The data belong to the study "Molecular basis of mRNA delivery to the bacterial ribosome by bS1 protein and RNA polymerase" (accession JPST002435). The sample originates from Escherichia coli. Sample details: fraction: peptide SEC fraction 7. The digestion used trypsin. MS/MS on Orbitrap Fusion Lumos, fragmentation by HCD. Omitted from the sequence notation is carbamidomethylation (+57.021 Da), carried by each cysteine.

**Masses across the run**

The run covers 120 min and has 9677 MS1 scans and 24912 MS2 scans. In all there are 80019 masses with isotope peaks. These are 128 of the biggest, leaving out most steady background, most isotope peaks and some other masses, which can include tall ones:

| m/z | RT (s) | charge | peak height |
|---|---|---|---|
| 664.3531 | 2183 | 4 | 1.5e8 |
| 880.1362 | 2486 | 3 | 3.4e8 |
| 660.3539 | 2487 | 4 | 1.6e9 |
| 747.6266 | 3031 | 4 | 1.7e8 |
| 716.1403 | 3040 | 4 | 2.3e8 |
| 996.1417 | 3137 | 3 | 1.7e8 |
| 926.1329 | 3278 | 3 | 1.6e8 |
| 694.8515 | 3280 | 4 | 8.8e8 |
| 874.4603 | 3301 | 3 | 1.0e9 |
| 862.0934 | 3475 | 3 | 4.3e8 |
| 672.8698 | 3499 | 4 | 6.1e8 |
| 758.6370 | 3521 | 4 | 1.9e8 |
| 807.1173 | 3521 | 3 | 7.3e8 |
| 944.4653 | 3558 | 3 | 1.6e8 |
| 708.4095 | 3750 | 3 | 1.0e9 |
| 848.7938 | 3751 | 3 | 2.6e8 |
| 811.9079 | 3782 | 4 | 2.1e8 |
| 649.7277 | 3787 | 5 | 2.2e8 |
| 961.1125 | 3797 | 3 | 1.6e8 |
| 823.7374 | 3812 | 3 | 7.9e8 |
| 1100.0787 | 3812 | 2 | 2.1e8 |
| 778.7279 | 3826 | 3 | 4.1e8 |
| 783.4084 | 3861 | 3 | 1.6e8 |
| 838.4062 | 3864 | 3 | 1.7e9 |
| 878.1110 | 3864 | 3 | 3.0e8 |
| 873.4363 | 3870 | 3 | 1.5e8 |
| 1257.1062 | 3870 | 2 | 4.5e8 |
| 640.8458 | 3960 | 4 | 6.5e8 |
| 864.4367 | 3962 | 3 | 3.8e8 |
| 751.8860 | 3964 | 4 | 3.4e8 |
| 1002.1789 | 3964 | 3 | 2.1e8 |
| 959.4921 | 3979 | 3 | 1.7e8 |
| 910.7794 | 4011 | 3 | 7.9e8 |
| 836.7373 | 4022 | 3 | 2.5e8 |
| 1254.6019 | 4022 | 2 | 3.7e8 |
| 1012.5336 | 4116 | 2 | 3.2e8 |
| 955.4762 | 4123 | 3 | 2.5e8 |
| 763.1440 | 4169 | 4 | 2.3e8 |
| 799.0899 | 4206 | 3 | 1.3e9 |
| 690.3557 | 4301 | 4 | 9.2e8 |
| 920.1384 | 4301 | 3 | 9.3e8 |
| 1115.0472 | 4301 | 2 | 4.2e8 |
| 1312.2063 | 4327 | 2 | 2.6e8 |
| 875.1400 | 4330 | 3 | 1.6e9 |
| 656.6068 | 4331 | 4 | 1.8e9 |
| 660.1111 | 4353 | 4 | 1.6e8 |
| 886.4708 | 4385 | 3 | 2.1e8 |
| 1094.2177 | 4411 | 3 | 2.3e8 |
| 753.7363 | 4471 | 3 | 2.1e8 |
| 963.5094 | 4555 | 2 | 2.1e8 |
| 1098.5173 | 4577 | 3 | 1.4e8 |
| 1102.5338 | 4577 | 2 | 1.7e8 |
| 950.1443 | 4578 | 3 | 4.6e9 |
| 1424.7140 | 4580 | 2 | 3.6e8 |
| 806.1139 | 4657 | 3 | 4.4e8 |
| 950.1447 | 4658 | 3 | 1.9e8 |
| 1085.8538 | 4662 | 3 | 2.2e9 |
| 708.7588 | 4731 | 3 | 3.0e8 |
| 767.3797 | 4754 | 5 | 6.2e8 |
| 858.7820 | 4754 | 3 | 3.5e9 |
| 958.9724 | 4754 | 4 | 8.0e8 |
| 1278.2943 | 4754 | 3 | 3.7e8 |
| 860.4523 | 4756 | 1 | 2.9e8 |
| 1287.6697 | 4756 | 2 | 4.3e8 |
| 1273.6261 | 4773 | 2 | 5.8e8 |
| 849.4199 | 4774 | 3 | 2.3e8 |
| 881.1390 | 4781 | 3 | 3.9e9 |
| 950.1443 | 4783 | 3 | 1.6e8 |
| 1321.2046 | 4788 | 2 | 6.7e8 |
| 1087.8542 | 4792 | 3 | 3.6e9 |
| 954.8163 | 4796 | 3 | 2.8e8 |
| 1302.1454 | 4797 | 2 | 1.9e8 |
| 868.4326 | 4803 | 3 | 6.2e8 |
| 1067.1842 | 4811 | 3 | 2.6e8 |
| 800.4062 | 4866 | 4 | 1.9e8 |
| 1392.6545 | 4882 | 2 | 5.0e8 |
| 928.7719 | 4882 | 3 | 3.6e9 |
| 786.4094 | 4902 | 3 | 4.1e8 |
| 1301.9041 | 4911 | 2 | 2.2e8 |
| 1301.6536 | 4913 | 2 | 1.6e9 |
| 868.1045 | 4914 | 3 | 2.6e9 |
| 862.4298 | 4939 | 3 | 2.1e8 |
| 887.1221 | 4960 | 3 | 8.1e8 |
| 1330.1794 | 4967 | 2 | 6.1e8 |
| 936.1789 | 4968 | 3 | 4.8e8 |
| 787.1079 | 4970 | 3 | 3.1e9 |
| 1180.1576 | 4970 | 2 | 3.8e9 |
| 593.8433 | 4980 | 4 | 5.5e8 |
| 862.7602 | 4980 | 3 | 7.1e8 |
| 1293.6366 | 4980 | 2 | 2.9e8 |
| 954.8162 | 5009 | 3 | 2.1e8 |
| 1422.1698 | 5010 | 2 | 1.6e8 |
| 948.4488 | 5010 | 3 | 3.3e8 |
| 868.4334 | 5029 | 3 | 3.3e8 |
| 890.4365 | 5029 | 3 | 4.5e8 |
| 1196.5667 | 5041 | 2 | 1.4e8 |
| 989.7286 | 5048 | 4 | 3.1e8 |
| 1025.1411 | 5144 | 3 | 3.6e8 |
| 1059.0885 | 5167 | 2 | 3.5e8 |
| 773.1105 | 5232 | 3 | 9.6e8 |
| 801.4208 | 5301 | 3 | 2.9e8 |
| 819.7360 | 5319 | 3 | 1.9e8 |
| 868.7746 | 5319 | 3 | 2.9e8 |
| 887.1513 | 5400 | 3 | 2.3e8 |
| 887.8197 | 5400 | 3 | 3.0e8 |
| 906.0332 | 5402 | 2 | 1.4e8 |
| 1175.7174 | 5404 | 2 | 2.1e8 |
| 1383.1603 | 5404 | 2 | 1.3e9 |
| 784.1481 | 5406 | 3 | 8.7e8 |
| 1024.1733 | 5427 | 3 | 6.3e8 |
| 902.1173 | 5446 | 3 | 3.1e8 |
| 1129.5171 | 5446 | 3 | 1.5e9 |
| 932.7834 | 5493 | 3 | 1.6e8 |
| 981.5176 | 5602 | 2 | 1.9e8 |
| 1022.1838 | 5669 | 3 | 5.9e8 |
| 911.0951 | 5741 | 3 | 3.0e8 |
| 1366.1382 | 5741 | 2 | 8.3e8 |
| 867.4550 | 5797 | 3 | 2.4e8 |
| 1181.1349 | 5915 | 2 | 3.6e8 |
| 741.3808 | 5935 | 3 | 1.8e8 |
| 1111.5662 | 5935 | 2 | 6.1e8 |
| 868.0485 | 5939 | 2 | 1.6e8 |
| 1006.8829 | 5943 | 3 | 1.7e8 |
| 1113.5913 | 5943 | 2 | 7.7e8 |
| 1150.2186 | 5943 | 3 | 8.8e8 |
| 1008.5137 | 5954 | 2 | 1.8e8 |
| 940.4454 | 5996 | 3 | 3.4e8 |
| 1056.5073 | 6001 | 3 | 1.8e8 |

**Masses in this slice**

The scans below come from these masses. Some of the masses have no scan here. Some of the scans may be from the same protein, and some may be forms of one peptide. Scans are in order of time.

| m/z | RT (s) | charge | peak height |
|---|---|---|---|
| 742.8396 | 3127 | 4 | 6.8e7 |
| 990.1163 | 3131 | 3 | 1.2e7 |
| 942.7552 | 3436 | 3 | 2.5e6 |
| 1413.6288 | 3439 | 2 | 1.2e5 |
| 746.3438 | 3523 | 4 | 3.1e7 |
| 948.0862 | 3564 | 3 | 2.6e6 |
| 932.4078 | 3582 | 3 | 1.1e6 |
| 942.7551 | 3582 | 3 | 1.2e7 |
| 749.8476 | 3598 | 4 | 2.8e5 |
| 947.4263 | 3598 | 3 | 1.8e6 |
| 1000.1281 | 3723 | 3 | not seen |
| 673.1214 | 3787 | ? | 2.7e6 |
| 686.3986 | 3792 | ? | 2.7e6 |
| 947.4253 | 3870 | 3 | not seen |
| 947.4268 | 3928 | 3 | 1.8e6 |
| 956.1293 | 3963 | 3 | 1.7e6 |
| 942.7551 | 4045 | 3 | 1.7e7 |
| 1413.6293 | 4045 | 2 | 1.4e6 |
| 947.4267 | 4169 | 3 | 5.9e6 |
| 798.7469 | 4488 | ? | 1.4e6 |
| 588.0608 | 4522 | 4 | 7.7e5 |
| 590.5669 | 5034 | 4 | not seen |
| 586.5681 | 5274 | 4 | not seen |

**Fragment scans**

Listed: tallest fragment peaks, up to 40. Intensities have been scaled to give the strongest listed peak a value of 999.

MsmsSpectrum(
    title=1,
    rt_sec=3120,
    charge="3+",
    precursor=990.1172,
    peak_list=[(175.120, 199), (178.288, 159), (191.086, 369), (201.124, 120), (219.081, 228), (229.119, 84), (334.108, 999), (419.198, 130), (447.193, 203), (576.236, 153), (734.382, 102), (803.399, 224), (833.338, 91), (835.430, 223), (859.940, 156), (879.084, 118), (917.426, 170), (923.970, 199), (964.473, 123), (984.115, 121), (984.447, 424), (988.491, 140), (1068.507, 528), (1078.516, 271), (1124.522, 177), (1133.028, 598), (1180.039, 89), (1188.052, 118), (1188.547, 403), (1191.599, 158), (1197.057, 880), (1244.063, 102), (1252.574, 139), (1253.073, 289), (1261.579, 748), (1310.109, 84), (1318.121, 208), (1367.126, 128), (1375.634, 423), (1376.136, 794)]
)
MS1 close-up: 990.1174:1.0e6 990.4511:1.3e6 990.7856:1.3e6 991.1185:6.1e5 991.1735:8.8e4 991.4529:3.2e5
Marked peaks: 175.12 [y_1]; 191.09 [a_2]; 201.12 [int(DL-CO)]; 219.08 [b_2]; 229.12 [int(DL)]; 334.11 [b_3]; 419.20 [a_4]; 447.19 [b_4]; 576.24 [b_5]; 734.38 [y_6]; 803.40 [y_13(2+)]; 833.34 [b_7]; 835.43 [y_7]; 859.94 [y_14(2+)]; 879.08 [y_21(3+)]; 917.43 [y_22(3+)]; 923.97 [y_15(2+)]; 964.47 [y_8]; 984.12 [precursor-H2O(3+)]; 984.45 [precursor-NH3(3+)]; 988.49 [y_16(2+)]; 1068.51 [y_17(2+)]; 1078.52 [y_9]; 1124.52 [y_18-NH3(2+)]; 1133.03 [y_18(2+)]; 1188.05 [y_19-H2O(2+)]; 1188.55 [y_19-NH3(2+)]; 1191.60 [y_10]; 1197.06 [y_19(2+)]; 1252.57 [y_20-H2O(2+)]; 1253.07 [y_20-NH3(2+)]; 1261.58 [y_20(2+)]; 1318.12 [y_21(2+)]; 1367.13 [y_22-NH3(2+)]; 1375.63 [y_22(2+)]; 1376.14 [y_22(2+) isotope]
Peptide matches:
* SMDLEQECEQLREELNETNSETKR | very high

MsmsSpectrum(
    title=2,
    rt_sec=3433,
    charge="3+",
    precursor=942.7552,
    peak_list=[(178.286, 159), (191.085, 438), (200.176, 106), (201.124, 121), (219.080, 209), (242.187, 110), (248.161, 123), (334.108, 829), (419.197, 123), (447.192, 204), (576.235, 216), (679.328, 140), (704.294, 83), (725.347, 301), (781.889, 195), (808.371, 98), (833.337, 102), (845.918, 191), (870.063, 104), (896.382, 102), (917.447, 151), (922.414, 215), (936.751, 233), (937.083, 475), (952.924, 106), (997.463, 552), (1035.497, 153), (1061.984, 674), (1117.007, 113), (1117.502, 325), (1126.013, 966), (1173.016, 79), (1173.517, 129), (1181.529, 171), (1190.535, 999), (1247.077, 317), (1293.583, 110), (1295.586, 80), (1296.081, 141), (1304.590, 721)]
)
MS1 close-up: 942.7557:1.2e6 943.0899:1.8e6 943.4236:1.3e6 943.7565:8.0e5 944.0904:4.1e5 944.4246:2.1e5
Compared with scan 1, the neutral mass is about 142.09 Da lighter. Recurring here: that scan's b_2, b_3, b_4, b_5 and b_7. Moved by the same mass, divided by the ion's charge: scan 1's y_16(2+) to 917.45 (y_15(2+) here), y_17(2+) to 997.46 (y_16(2+) here), y_18(2+) to 1061.98 (y_17(2+) here), y_19(2+) to 1126.01 (y_18(2+) here), y_20(2+) to 1190.54 (y_19(2+) here).
Marked peaks: 191.09 [a_2]; 219.08 [b_2]; 248.16 [y_2]; 334.11 [b_3]; 419.20 [a_4]; 447.19 [b_4]; 576.24 [b_5]; 679.33 [y_6]; 704.29 [b_6]; 725.35 [y_12(2+)]; 781.89 [y_13(2+)]; 808.37 [y_7]; 833.34 [b_7]; 845.92 [y_14(2+)]; 870.06 [y_21(3+)]; 896.38 [b_14(2+)]; 917.45 [y_15(2+)]; 922.41 [y_8]; 936.75 [precursor-H2O(3+)]; 937.08 [precursor-NH3(3+)]; 952.92 [b_15(2+)]; 997.46 [y_16(2+)]; 1035.50 [y_9]; 1061.98 [y_17(2+)]; 1117.01 [y_18-H2O(2+)]; 1117.50 [y_18-NH3(2+)]; 1126.01 [y_18(2+)]; 1173.02 [b_19-H2O(2+)]; 1173.52 [b_19-H2O(2+) isotope]; 1181.53 [y_19-H2O(2+)]; 1190.54 [y_19(2+)]; 1247.08 [y_20(2+)]; 1293.58 [y_11]; 1295.59 [y_21-H2O(2+)]; 1296.08 [y_21-NH3(2+)]; 1304.59 [y_21(2+)]
Peptide matches:
* SMDLEQECE(me)QLREELNETNSETK | high

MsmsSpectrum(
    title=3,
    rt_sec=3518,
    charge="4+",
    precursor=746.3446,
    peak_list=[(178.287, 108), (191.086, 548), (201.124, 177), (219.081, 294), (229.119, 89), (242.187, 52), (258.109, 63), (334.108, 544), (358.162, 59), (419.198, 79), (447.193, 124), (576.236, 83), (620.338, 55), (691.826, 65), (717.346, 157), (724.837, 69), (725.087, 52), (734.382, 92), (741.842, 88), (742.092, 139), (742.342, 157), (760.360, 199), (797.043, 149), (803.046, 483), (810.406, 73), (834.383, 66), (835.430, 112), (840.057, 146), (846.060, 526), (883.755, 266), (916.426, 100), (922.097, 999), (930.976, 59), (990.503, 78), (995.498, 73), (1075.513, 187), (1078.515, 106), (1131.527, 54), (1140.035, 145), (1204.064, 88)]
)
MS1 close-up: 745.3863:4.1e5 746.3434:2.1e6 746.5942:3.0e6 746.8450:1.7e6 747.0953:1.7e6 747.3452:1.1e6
Marked peaks: 191.09 [a_2]; 201.12 [int(DL-CO)]; 219.08 [b_2]; 229.12 [int(DL)]; 258.11 [int(EQ)]; 334.11 [b_3]; 358.16 [int(DLE)]; 419.20 [a_4]; 447.19 [b_4]; 576.24 [b_5]; 620.34 [y_5]; 691.83 [y_22(4+)]; 717.35 [y_17(3+)]; 734.38 [y_6]; 741.84 [precursor-H2O(4+)]; 742.09 [precursor-NH3(4+)]; 742.34 [precursor-NH3(4+) isotope]; 760.36 [y_18(3+)]; 803.05 [y_19(3+)]; 810.41 [y_13(2+)]; 835.43 [y_7]; 846.06 [y_20(3+)]; 883.76 [y_21(3+)]; 922.10 [y_22(3+)]; 930.98 [y_15(2+)]; 995.50 [y_16(2+)]; 1075.51 [y_17(2+)]; 1078.52 [y_9]; 1131.53 [y_18-NH3(2+)]; 1140.04 [y_18(2+)]; 1204.06 [y_19(2+)]
Peptide matches:
* SMDLEQECEQLRE(me)ELNETNSETKR | very low
* SMDLEQECEQLREE(me)LNETNSETKR | very low
* SMDLEQECEQLR(me)EELNETNSETKR | very low
Same sequence; the site is what is uncertain.

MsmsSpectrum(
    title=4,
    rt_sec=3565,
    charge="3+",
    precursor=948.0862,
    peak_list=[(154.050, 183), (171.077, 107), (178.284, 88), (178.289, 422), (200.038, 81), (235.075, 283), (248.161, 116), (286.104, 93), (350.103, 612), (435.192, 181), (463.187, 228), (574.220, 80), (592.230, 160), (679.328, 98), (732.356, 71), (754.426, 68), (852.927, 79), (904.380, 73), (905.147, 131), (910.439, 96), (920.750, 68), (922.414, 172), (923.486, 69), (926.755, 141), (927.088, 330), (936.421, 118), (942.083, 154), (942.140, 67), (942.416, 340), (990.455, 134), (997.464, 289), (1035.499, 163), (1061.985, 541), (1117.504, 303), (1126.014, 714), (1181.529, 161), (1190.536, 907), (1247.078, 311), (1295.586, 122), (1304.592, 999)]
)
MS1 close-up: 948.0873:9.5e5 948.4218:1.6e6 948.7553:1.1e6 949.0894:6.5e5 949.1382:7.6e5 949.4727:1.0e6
Marked peaks: 171.08 [b_2-CH4SO]; 235.08 [b_2]; 248.16 [y_2]; 286.10 [b_3-CH4SO]; 350.10 [b_3]; 435.19 [a_4]; 463.19 [b_4]; 574.22 [b_5-H2O]; 592.23 [b_5]; 679.33 [y_6]; 732.36 [y_12(2+)]; 852.93 [y_14(2+)]; 904.38 [b_14(2+)]; 922.41 [y_8]; 926.76 [precursor-CH4SO(3+)]; 927.09 [precursor-CH4SO(3+) isotope]; 942.08 [precursor-H2O(3+)]; 942.42 [precursor-NH3(3+)]; 997.46 [y_16(2+)]; 1035.50 [y_9]; 1061.99 [y_17(2+)]; 1117.50 [y_18-NH3(2+)]; 1126.01 [y_18(2+)]; 1181.53 [y_19-H2O(2+)]; 1190.54 [y_19(2+)]; 1247.08 [y_20(2+)]; 1295.59 [y_21-H2O(2+)]; 1304.59 [y_21(2+)]
Peptide matches:
* SM(ox)DLEQECEQLRE(me)ELNETNSETK | very low
* SM(ox)DLEQECEQLREE(me)LNETNSETK | very low
* SM(ox)DLEQECEQLR(me)EELNETNSETK | very low
* SM(ox)DLEQE(me)CEQLREELNETNSETK | very low
Same sequence; the site is what is uncertain.

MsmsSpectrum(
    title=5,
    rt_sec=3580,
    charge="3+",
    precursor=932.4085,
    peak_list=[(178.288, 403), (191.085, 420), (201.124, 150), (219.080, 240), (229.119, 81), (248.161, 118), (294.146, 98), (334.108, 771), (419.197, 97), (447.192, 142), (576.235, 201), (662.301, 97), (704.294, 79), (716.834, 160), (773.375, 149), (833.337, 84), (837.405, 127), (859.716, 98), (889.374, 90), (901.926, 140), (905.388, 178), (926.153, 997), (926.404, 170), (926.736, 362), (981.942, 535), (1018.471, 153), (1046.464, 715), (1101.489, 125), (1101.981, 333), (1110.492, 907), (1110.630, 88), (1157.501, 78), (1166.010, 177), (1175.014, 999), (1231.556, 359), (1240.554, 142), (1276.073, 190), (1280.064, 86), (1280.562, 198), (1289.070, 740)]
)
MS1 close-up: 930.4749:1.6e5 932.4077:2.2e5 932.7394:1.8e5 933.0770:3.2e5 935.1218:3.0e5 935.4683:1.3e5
Relative to scan 2, this peptide measures about 31.04 Da lighter. Shared peaks include that scan's b_2, b_3, b_4, b_5, b_6, b_7 and y_2. Shifted by that mass, divided by the ion's charge: scan 2's y_15(2+) to 901.93, y_16(2+) to 981.94, y_17(2+) to 1046.46, y_18(2+) to 1110.49, y_19(2+) to 1175.01.
Marked peaks: 191.09 [a_2]; 201.12 [int(DL-CO)]; 219.08 [b_2]; 229.12 [int(DL)]; 248.16 [y_2]; 334.11 [b_3]; 419.20 [a_4]; 447.19 [b_4]; 576.24 [b_5]; 662.30 [y_6]; 704.29 [b_6]; 716.83 [y_12(2+)]; 773.38 [y_13(2+)]; 833.34 [b_7]; 837.41 [y_14(2+)]; 859.72 [y_21(3+)]; 889.37 [b_14(2+)]; 901.93 [y_15(2+)]; 905.39 [y_8]; 926.40 [precursor-H2O(3+)]; 926.74 [precursor-NH3(3+)]; 981.94 [y_16(2+)]; 1018.47 [y_9]; 1046.46 [y_17(2+)]; 1101.49 [y_18-H2O(2+)]; 1101.98 [y_18-NH3(2+)]; 1110.49 [y_18(2+)]; 1166.01 [y_19-H2O(2+)]; 1175.01 [y_19(2+)]; 1231.56 [y_20(2+)]; 1280.06 [y_21-H2O(2+)]; 1280.56 [y_21-NH3(2+)]; 1289.07 [y_21(2+)]
Peptide matches:
* SMDLEQECEQLREELNETN(-nh3)SETK | low
* SMDLEQECEQLREELN(-nh3)ETNSETK | very low
Same sequence; the site is what is uncertain.

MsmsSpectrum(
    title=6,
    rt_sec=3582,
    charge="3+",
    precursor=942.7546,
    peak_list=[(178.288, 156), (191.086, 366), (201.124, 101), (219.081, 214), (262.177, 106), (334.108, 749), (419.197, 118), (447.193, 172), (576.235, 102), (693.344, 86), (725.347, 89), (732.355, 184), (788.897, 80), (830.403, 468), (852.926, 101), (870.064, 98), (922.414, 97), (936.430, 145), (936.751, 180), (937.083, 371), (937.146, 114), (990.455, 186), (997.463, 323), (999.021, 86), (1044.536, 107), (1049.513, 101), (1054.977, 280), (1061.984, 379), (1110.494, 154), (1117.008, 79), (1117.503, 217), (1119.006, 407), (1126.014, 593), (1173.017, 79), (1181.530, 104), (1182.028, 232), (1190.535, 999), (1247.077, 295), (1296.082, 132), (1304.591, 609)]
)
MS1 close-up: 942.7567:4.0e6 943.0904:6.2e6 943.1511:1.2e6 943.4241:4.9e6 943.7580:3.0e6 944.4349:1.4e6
Marked peaks: no assignments
Peptide matches: unknown

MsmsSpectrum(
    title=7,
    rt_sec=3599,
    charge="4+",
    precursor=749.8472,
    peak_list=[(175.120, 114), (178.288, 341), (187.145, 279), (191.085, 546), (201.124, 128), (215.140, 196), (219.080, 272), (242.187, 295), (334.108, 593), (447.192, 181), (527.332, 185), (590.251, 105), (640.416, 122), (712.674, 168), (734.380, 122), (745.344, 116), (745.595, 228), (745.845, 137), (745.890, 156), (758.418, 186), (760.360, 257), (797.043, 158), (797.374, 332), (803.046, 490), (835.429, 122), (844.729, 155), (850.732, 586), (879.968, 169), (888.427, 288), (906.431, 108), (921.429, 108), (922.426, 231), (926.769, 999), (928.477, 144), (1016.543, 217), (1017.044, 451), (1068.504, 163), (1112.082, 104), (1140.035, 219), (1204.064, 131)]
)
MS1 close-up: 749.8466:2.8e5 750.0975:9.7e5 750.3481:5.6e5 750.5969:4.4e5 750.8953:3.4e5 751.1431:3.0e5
Marked peaks: 175.12 [y_1]; 191.09 [a_2]; 219.08 [b_2]; 334.11 [b_3]; 447.19 [b_4]; 590.25 [b_5]; 712.67 [y_17(3+)]; 734.38 [y_6]; 745.34 [precursor-H2O(4+)]; 745.60 [precursor-NH3(4+)]; 745.85 [precursor-NH3(4+) isotope]; 760.36 [y_18(3+)]; 803.05 [y_19(3+)]; 835.43 [y_7]; 850.73 [y_20(3+)]; 888.43 [y_21(3+)]; 926.77 [y_22(3+)]; 1068.50 [y_17(2+)]; 1140.04 [y_18(2+)]; 1204.06 [y_19(2+)]
Peptide matches:
* SMDLE(me)QE(me)CEQLREELNETNSETKR | very low

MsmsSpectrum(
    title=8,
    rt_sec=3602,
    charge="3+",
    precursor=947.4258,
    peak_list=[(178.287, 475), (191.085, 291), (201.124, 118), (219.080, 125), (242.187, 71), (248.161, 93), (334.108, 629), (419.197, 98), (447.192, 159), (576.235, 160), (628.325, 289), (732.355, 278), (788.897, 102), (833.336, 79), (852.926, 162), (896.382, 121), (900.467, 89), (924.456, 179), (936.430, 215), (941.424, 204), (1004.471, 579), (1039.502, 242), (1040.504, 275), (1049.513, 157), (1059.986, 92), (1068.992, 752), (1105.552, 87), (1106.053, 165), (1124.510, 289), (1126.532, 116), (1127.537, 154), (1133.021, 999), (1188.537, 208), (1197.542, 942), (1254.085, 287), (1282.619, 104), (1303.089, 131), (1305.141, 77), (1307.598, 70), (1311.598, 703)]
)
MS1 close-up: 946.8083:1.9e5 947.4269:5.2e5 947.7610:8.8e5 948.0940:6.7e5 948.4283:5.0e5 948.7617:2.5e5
Marked peaks: 191.09 [a_2]; 219.08 [b_2]; 248.16 [y_2]; 334.11 [b_3]; 419.20 [a_4]; 447.19 [b_4]; 576.24 [b_5]; 732.36 [y_12(2+)]; 788.90 [y_13(2+)]; 833.34 [b_7]; 852.93 [y_14(2+)]; 896.38 [b_14(2+)]; 924.46 [y_15(2+)]; 936.43 [y_8]; 941.42 [precursor-H2O(3+)]; 1004.47 [y_16(2+)]; 1049.51 [y_9]; 1059.99 [y_17-H2O(2+)]; 1068.99 [y_17(2+)]; 1124.51 [y_18-NH3(2+)]; 1133.02 [y_18(2+)]; 1188.54 [y_19-H2O(2+)]; 1197.54 [y_19(2+)]; 1254.09 [y_20(2+)]; 1303.09 [y_21-NH3(2+)]; 1307.60 [y_11]; 1311.60 [y_21(2+)]
Peptide matches:
* SMDLEQECE(me)QLREELNE(me)TNSETK | low
* SMDLEQECE(me)QLREELNETNSE(me)TK | low
Same sequence; the site is what is uncertain.

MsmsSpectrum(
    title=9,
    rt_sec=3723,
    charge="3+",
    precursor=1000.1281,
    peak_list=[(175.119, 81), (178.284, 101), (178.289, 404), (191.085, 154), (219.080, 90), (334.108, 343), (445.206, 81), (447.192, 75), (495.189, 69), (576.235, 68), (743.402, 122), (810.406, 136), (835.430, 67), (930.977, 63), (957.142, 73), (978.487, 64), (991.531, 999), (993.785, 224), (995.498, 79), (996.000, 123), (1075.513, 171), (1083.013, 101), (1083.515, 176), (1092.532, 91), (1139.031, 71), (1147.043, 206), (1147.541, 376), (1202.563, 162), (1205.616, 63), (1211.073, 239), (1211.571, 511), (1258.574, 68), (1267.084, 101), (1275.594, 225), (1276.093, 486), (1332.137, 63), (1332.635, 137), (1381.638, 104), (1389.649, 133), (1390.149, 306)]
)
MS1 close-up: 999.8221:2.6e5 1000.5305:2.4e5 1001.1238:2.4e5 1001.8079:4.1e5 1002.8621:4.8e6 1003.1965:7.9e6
Marked peaks: 175.12 [y_1]; 810.41 [y_13(2+)]; 835.43 [y_7]; 930.98 [y_15(2+)]; 978.49 [y_8]; 995.50 [y_16(2+)]; 996.00 [y_16(2+) isotope]; 1075.51 [y_17(2+)]; 1092.53 [y_9]; 1205.62 [y_10]
Peptide matches:
* SM(ox)DLEQECEQLREELNE(me)TNSETKR | very low

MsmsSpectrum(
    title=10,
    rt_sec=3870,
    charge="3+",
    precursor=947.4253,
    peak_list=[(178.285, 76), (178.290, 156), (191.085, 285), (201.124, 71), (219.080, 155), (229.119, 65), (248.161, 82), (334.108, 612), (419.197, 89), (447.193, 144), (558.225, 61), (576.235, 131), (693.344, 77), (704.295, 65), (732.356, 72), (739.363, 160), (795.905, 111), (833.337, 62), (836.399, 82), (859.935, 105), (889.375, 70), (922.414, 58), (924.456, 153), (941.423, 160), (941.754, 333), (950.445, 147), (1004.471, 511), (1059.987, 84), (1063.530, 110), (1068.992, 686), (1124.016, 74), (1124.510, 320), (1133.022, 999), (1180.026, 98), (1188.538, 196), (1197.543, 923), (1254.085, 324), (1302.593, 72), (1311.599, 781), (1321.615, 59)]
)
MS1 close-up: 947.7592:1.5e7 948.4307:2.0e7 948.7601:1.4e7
Relative to scan 2, the neutral mass is about 14.01 Da heavier. The peaks in common include scan 2's b_2, b_3, b_4, b_5, b_6, b_7 and y_2. Shifted by that mass, divided by the ion's charge: scan 2's y_6 to 693.34, y_15(2+) to 924.46, y_16(2+) to 1004.47, y_17(2+) to 1068.99, y_18(2+) to 1133.02.
Marked peaks: 191.09 [a_2]; 201.12 [int(DL-CO)]; 219.08 [b_2]; 229.12 [int(DL)]; 248.16 [y_2]; 334.11 [b_3]; 419.20 [a_4]; 447.19 [b_4]; 558.23 [b_5-H2O]; 576.24 [b_5]; 693.34 [y_6]; 704.30 [b_6]; 739.36 [y_12(2+)]; 795.91 [y_13(2+)]; 833.34 [b_7]; 836.40 [y_7]; 859.94 [y_14(2+)]; 889.38 [b_14(2+)]; 924.46 [y_15(2+)]; 941.42 [precursor-H2O(3+)]; 941.75 [precursor-NH3(3+)]; 950.45 [y_8]; 1004.47 [y_16(2+)]; 1059.99 [y_17-H2O(2+)]; 1063.53 [y_9]; 1068.99 [y_17(2+)]; 1124.02 [y_18-H2O(2+)]; 1124.51 [y_18-NH3(2+)]; 1133.02 [y_18(2+)]; 1188.54 [y_19-H2O(2+)]; 1197.54 [y_19(2+)]; 1254.09 [y_20(2+)]; 1302.59 [y_21-H2O(2+)]; 1311.60 [y_21(2+)]; 1321.62 [y_11]
Peptide matches:
* SMDLEQECEQLREELNE(me)TNSE(me)TK | high

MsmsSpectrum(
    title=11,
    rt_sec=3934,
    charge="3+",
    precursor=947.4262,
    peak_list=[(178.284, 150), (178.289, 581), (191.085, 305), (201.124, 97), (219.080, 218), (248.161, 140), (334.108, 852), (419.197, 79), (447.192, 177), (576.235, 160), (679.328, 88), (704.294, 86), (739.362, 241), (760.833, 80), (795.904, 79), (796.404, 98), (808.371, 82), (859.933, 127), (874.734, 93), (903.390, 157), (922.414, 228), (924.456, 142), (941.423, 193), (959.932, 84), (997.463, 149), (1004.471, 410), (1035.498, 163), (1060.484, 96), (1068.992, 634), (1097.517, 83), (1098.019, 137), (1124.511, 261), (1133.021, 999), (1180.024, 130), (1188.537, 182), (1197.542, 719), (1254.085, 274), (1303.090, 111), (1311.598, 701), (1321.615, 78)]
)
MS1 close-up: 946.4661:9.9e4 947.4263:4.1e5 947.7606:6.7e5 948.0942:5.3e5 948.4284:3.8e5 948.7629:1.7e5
Same precursor as scan 10. A modification may sit on another residue here, which would move the fragments between the two sites. Recurring here: that scan's y_14(2+), y_15(2+), y_16(2+), y_17(2+), y_18(2+), y_19(2+), y_20(2+) and y_21(2+).
Marked peaks: 191.09 [a_2]; 219.08 [b_2]; 248.16 [y_2]; 334.11 [b_3]; 419.20 [a_4]; 447.19 [b_4]; 576.24 [b_5]; 679.33 [y_6]; 704.29 [b_6]; 739.36 [y_12(2+)]; 795.90 [y_13(2+)]; 796.40 [y_13(2+) isotope]; 808.37 [y_7]; 859.93 [y_14(2+)]; 874.73 [y_21(3+)]; 903.39 [b_14(2+)]; 922.41 [y_8]; 924.46 [y_15(2+)]; 941.42 [precursor-H2O(3+)]; 959.93 [b_15(2+)]; 1004.47 [y_16(2+)]; 1035.50 [y_9]; 1060.48 [y_17-NH3(2+)]; 1068.99 [y_17(2+)]; 1124.51 [y_18-NH3(2+)]; 1133.02 [y_18(2+)]; 1180.02 [b_19-H2O(2+)]; 1188.54 [y_19-H2O(2+)]; 1197.54 [y_19(2+)]; 1254.09 [y_20(2+)]; 1303.09 [y_21-NH3(2+)]; 1311.60 [y_21(2+)]; 1321.62 [y_11]
Peptide matches:
* SMDLEQECEQLRE(me)E(me)LNETNSETK | moderate
* SMDLEQECEQLR(me)E(me)ELNETNSETK | very low
* SMDLEQECEQLR(me)EE(me)LNETNSETK | very low
Same sequence; the site is what is uncertain.

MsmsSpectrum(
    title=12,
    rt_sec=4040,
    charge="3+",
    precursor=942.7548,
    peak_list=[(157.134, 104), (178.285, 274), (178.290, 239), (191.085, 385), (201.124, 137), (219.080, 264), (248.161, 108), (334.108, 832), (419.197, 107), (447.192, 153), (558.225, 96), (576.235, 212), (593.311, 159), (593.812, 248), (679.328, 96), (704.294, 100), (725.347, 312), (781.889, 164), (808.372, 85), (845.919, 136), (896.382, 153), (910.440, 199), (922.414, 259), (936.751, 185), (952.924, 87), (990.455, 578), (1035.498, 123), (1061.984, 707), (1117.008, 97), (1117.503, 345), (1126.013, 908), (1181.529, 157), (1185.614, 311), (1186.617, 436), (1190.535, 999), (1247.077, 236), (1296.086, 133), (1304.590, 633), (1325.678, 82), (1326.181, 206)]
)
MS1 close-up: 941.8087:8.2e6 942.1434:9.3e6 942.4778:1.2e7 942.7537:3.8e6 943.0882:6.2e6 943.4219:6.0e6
Same precursor as scan 2, but 10 min later. A modification may sit on another residue here, which would move the fragments between the two sites. Recurring here: scan 2's y_12(2+), y_13(2+), y_14(2+), y_17(2+), y_18(2+), y_19(2+), y_20(2+) and y_21(2+).
Marked peaks: 191.09 [a_2]; 219.08 [b_2]; 248.16 [y_2]; 334.11 [b_3]; 419.20 [a_4]; 447.19 [b_4]; 558.23 [b_5-H2O]; 576.24 [b_5]; 679.33 [y_6]; 704.29 [b_6]; 725.35 [y_12(2+)]; 781.89 [y_13(2+)]; 808.37 [y_7]; 845.92 [y_14(2+)]; 896.38 [b_14(2+)]; 910.44 [y_15(2+)]; 922.41 [y_8]; 936.75 [precursor-H2O(3+)]; 952.92 [b_15(2+)]; 990.46 [y_16(2+)]; 1035.50 [y_9]; 1061.98 [y_17(2+)]; 1117.01 [y_18-H2O(2+)]; 1117.50 [y_18-NH3(2+)]; 1126.01 [y_18(2+)]; 1181.53 [y_19-H2O(2+)]; 1190.54 [y_19(2+)]; 1247.08 [y_20(2+)]; 1296.09 [y_21-NH3(2+)]; 1304.59 [y_21(2+)]
Peptide matches:
* SMDLEQE(me)CEQLREELNETNSETK | high

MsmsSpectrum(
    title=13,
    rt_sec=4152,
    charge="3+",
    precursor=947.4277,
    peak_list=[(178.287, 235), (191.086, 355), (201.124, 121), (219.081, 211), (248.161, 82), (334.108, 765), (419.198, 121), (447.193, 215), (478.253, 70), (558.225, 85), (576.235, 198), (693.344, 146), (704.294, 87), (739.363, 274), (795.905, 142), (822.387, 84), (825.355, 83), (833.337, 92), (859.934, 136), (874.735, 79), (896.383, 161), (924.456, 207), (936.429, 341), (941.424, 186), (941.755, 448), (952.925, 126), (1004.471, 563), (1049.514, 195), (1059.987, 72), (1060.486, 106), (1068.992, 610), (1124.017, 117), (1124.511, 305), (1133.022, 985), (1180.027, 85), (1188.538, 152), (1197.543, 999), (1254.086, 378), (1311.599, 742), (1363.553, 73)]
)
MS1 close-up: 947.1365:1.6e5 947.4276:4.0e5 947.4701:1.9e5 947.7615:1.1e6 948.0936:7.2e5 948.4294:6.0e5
Marked peaks: 191.09 [a_2]; 219.08 [b_2]; 248.16 [y_2]; 334.11 [b_3]; 419.20 [a_4]; 447.19 [b_4]; 478.25 [y_4]; 558.23 [b_5-H2O]; 576.24 [b_5]; 693.34 [y_6]; 704.29 [b_6]; 739.36 [y_12(2+)]; 795.91 [y_13(2+)]; 822.39 [y_7]; 833.34 [b_7]; 859.93 [y_14(2+)]; 874.74 [y_21(3+)]; 896.38 [b_14(2+)]; 924.46 [y_15(2+)]; 936.43 [y_8]; 941.42 [precursor-H2O(3+)]; 941.76 [precursor-NH3(3+)]; 952.93 [b_15(2+)]; 1004.47 [y_16(2+)]; 1049.51 [y_9]; 1059.99 [y_17-H2O(2+)]; 1060.49 [y_17-NH3(2+)]; 1068.99 [y_17(2+)]; 1124.02 [y_18-H2O(2+)]; 1124.51 [y_18-NH3(2+)]; 1133.02 [y_18(2+)]; 1188.54 [y_19-H2O(2+)]; 1197.54 [y_19(2+)]; 1254.09 [y_20(2+)]; 1311.60 [y_21(2+)]; 1363.55 [b_11]
Peptide matches:
* SMDLEQECEQLRE(me)ELNETNSE(me)TK | very low
* SMDLEQECEQLREE(me)LNETNSE(me)TK | very low
* SMDLEQECEQLR(me)EELNETNSE(me)TK | very low
Same sequence; the site is what is uncertain.

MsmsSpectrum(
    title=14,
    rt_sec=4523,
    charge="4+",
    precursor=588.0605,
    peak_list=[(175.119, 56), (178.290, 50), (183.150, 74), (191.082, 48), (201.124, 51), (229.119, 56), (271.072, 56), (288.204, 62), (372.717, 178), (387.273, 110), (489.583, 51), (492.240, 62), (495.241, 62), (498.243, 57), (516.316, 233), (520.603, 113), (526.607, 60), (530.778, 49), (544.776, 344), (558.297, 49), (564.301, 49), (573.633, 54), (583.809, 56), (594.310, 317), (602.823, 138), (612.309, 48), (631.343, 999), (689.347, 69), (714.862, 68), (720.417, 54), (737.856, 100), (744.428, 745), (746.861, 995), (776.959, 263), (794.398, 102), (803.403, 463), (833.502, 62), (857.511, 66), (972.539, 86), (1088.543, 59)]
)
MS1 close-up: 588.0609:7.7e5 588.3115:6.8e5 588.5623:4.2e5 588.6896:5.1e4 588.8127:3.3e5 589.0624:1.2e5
Marked peaks: 175.12 [y_1]; 201.12 [int(VE-CO)]; 229.12 [int(VE)]; 288.20 [y_2]; 372.72 [y_6(2+)]; 387.27 [y_3]; 495.24 [b_8(2+)]; 498.24 [b_12(3+)]; 516.32 [y_4]; 544.78 [b_9(2+)]; 573.63 [b_14(3+)]; 583.81 [precursor-NH3(4+)]; 594.31 [b_10(2+)]; 631.34 [y_5]; 689.35 [b_11(2+)]; 737.86 [b_12-H2O(2+)]; 744.43 [y_6]; 746.86 [b_12(2+)]; 794.40 [b_13-H2O(2+)]; 803.40 [b_13(2+)]; 857.51 [y_7]; 972.54 [y_8]; 1088.54 [b_9]
Peptide matches:
* KM(ox)VEREEAVVW(kyn)DILDEVIR | high

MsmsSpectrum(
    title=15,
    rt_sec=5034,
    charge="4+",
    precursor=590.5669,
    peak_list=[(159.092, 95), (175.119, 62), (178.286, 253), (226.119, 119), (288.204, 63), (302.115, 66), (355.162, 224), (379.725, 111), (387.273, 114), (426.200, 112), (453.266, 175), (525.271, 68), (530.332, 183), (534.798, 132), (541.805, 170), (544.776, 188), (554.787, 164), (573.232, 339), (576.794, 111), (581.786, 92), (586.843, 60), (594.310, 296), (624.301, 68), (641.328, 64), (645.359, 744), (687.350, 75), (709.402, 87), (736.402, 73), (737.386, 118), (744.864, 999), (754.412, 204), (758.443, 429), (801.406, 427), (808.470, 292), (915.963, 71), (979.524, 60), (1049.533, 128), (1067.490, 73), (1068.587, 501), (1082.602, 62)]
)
Relative to scan 14, this peptide measures about 10.03 Da heavier. The peaks in common include scan 14's b_9(2+), b_10(2+), y_1, y_2 and y_3.
Marked peaks: 159.09 [imm. W]; 175.12 [y_1]; 288.20 [y_2]; 302.12 [int(WD)]; 379.73 [y_6(2+)]; 387.27 [y_3]; 530.33 [y_4]; 544.78 [b_9(2+)]; 594.31 [b_10(2+)]; 645.36 [y_5]; 687.35 [b_11(2+)]; 744.86 [b_12(2+)]; 758.44 [y_6]; 801.41 [b_13(2+)]
Peptide matches:
* KM(ox)VEREEAVVWDILDE(me)VIR | high

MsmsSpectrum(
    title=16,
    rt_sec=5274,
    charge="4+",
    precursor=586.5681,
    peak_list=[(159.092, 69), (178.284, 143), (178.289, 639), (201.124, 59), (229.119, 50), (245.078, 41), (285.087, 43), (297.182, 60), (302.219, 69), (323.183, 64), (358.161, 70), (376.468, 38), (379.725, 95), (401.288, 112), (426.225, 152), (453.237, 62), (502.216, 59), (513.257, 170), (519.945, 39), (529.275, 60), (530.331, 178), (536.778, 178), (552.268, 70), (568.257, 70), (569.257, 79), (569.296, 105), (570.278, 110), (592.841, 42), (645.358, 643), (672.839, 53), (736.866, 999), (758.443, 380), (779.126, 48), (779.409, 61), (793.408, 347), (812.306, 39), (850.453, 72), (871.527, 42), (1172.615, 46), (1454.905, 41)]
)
Relative to scan 15, the neutral mass is about 16.00 Da lighter. Shared peaks include scan 15's y_4, y_5, y_6 and y_6(2+). Moved by the same mass, divided by the ion's charge: that scan's b_9(2+) to 536.78, b_12(2+) to 736.87, b_13(2+) to 793.41.
Marked peaks: 159.09 [imm. W]; 201.12 [int(VE-CO)]; 229.12 [int(VE)]; 245.08 [int(DE)]; 302.22 [y_2]; 323.18 [y_5(2+)]; 358.16 [int(LDE)]; 379.73 [y_6(2+)]; 401.29 [y_3]; 453.24 [b_11(3+)]; 529.28 [b_13(3+)]; 530.33 [y_4]; 536.78 [b_9(2+)]; 645.36 [y_5]; 736.87 [b_12(2+)]; 758.44 [y_6]; 793.41 [b_13(2+)]; 850.45 [y_14(2+)]; 871.53 [y_7]
Peptide matches:
* KMVEREEAVVWDILDEVIR(me) | moderate
* KMVEREEAVVWDILDE(me)VIR | very low
Same sequence; the site is what is uncertain.

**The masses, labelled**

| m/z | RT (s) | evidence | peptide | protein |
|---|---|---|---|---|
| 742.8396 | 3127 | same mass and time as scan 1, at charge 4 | SMDLEQECEQLREELNETNSETKR | rpoC |
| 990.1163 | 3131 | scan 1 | SMDLEQECEQLREELNETNSETKR | rpoC |
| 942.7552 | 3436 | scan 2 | SMDLEQECE(me)QLREELNETNSETK | rpoC |
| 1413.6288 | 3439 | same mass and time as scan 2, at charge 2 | SMDLEQECE(me)QLREELNETNSETK | rpoC |
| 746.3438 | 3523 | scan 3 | SMDLEQECEQLRE(me)ELNETNSETKR (site uncertain) | rpoC |
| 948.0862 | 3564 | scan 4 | SM(ox)DLEQECEQLRE(me)ELNETNSETK (site uncertain) | rpoC |
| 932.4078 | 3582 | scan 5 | SMDLEQECEQLREELNETN(-nh3)SETK (uncertain) | rpoC, if the peptide is right |
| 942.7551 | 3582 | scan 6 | no label | - |
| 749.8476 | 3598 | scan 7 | SMDLE(me)QE(me)CEQLREELNETNSETKR (only a guess) | rpoC, if the peptide is right |
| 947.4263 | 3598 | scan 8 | SMDLEQECE(me)QLREELNE(me)TNSETK (site uncertain) | rpoC |
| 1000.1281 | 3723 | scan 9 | SM(ox)DLEQECEQLREELNE(me)TNSETKR (only a guess) | rpoC, if the peptide is right |
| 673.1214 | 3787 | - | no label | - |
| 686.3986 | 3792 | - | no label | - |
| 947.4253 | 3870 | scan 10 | SMDLEQECEQLREELNE(me)TNSE(me)TK | rpoC |
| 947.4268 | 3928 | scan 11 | SMDLEQECEQLRE(me)E(me)LNETNSETK (site uncertain) | rpoC |
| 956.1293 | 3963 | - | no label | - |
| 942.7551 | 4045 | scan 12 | SMDLEQE(me)CEQLREELNETNSETK | rpoC |
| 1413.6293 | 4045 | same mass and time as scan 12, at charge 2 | SMDLEQE(me)CEQLREELNETNSETK | rpoC |
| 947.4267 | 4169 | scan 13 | SMDLEQECEQLRE(me)ELNETNSE(me)TK (site uncertain) | rpoC |
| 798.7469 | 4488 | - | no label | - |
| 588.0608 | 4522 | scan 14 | KM(ox)VEREEAVVW(kyn)DILDEVIR | rpoC |
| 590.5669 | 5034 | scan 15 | KM(ox)VEREEAVVWDILDE(me)VIR | rpoC |
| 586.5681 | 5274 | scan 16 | KMVEREEAVVWDILDEVIR(me) (site uncertain) | rpoC |

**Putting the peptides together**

- Scans 1, 2, 3, 4, 8, 10, 11, 12, 13, 14, 15 and 16: 3 peptides of DNA-directed RNA polymerase subunit beta' (rpoC, P0A8T8). These scans cover residues 191-214 and 399-417 of its 1407 residues. Scans 5, 7 and 9 may belong here too.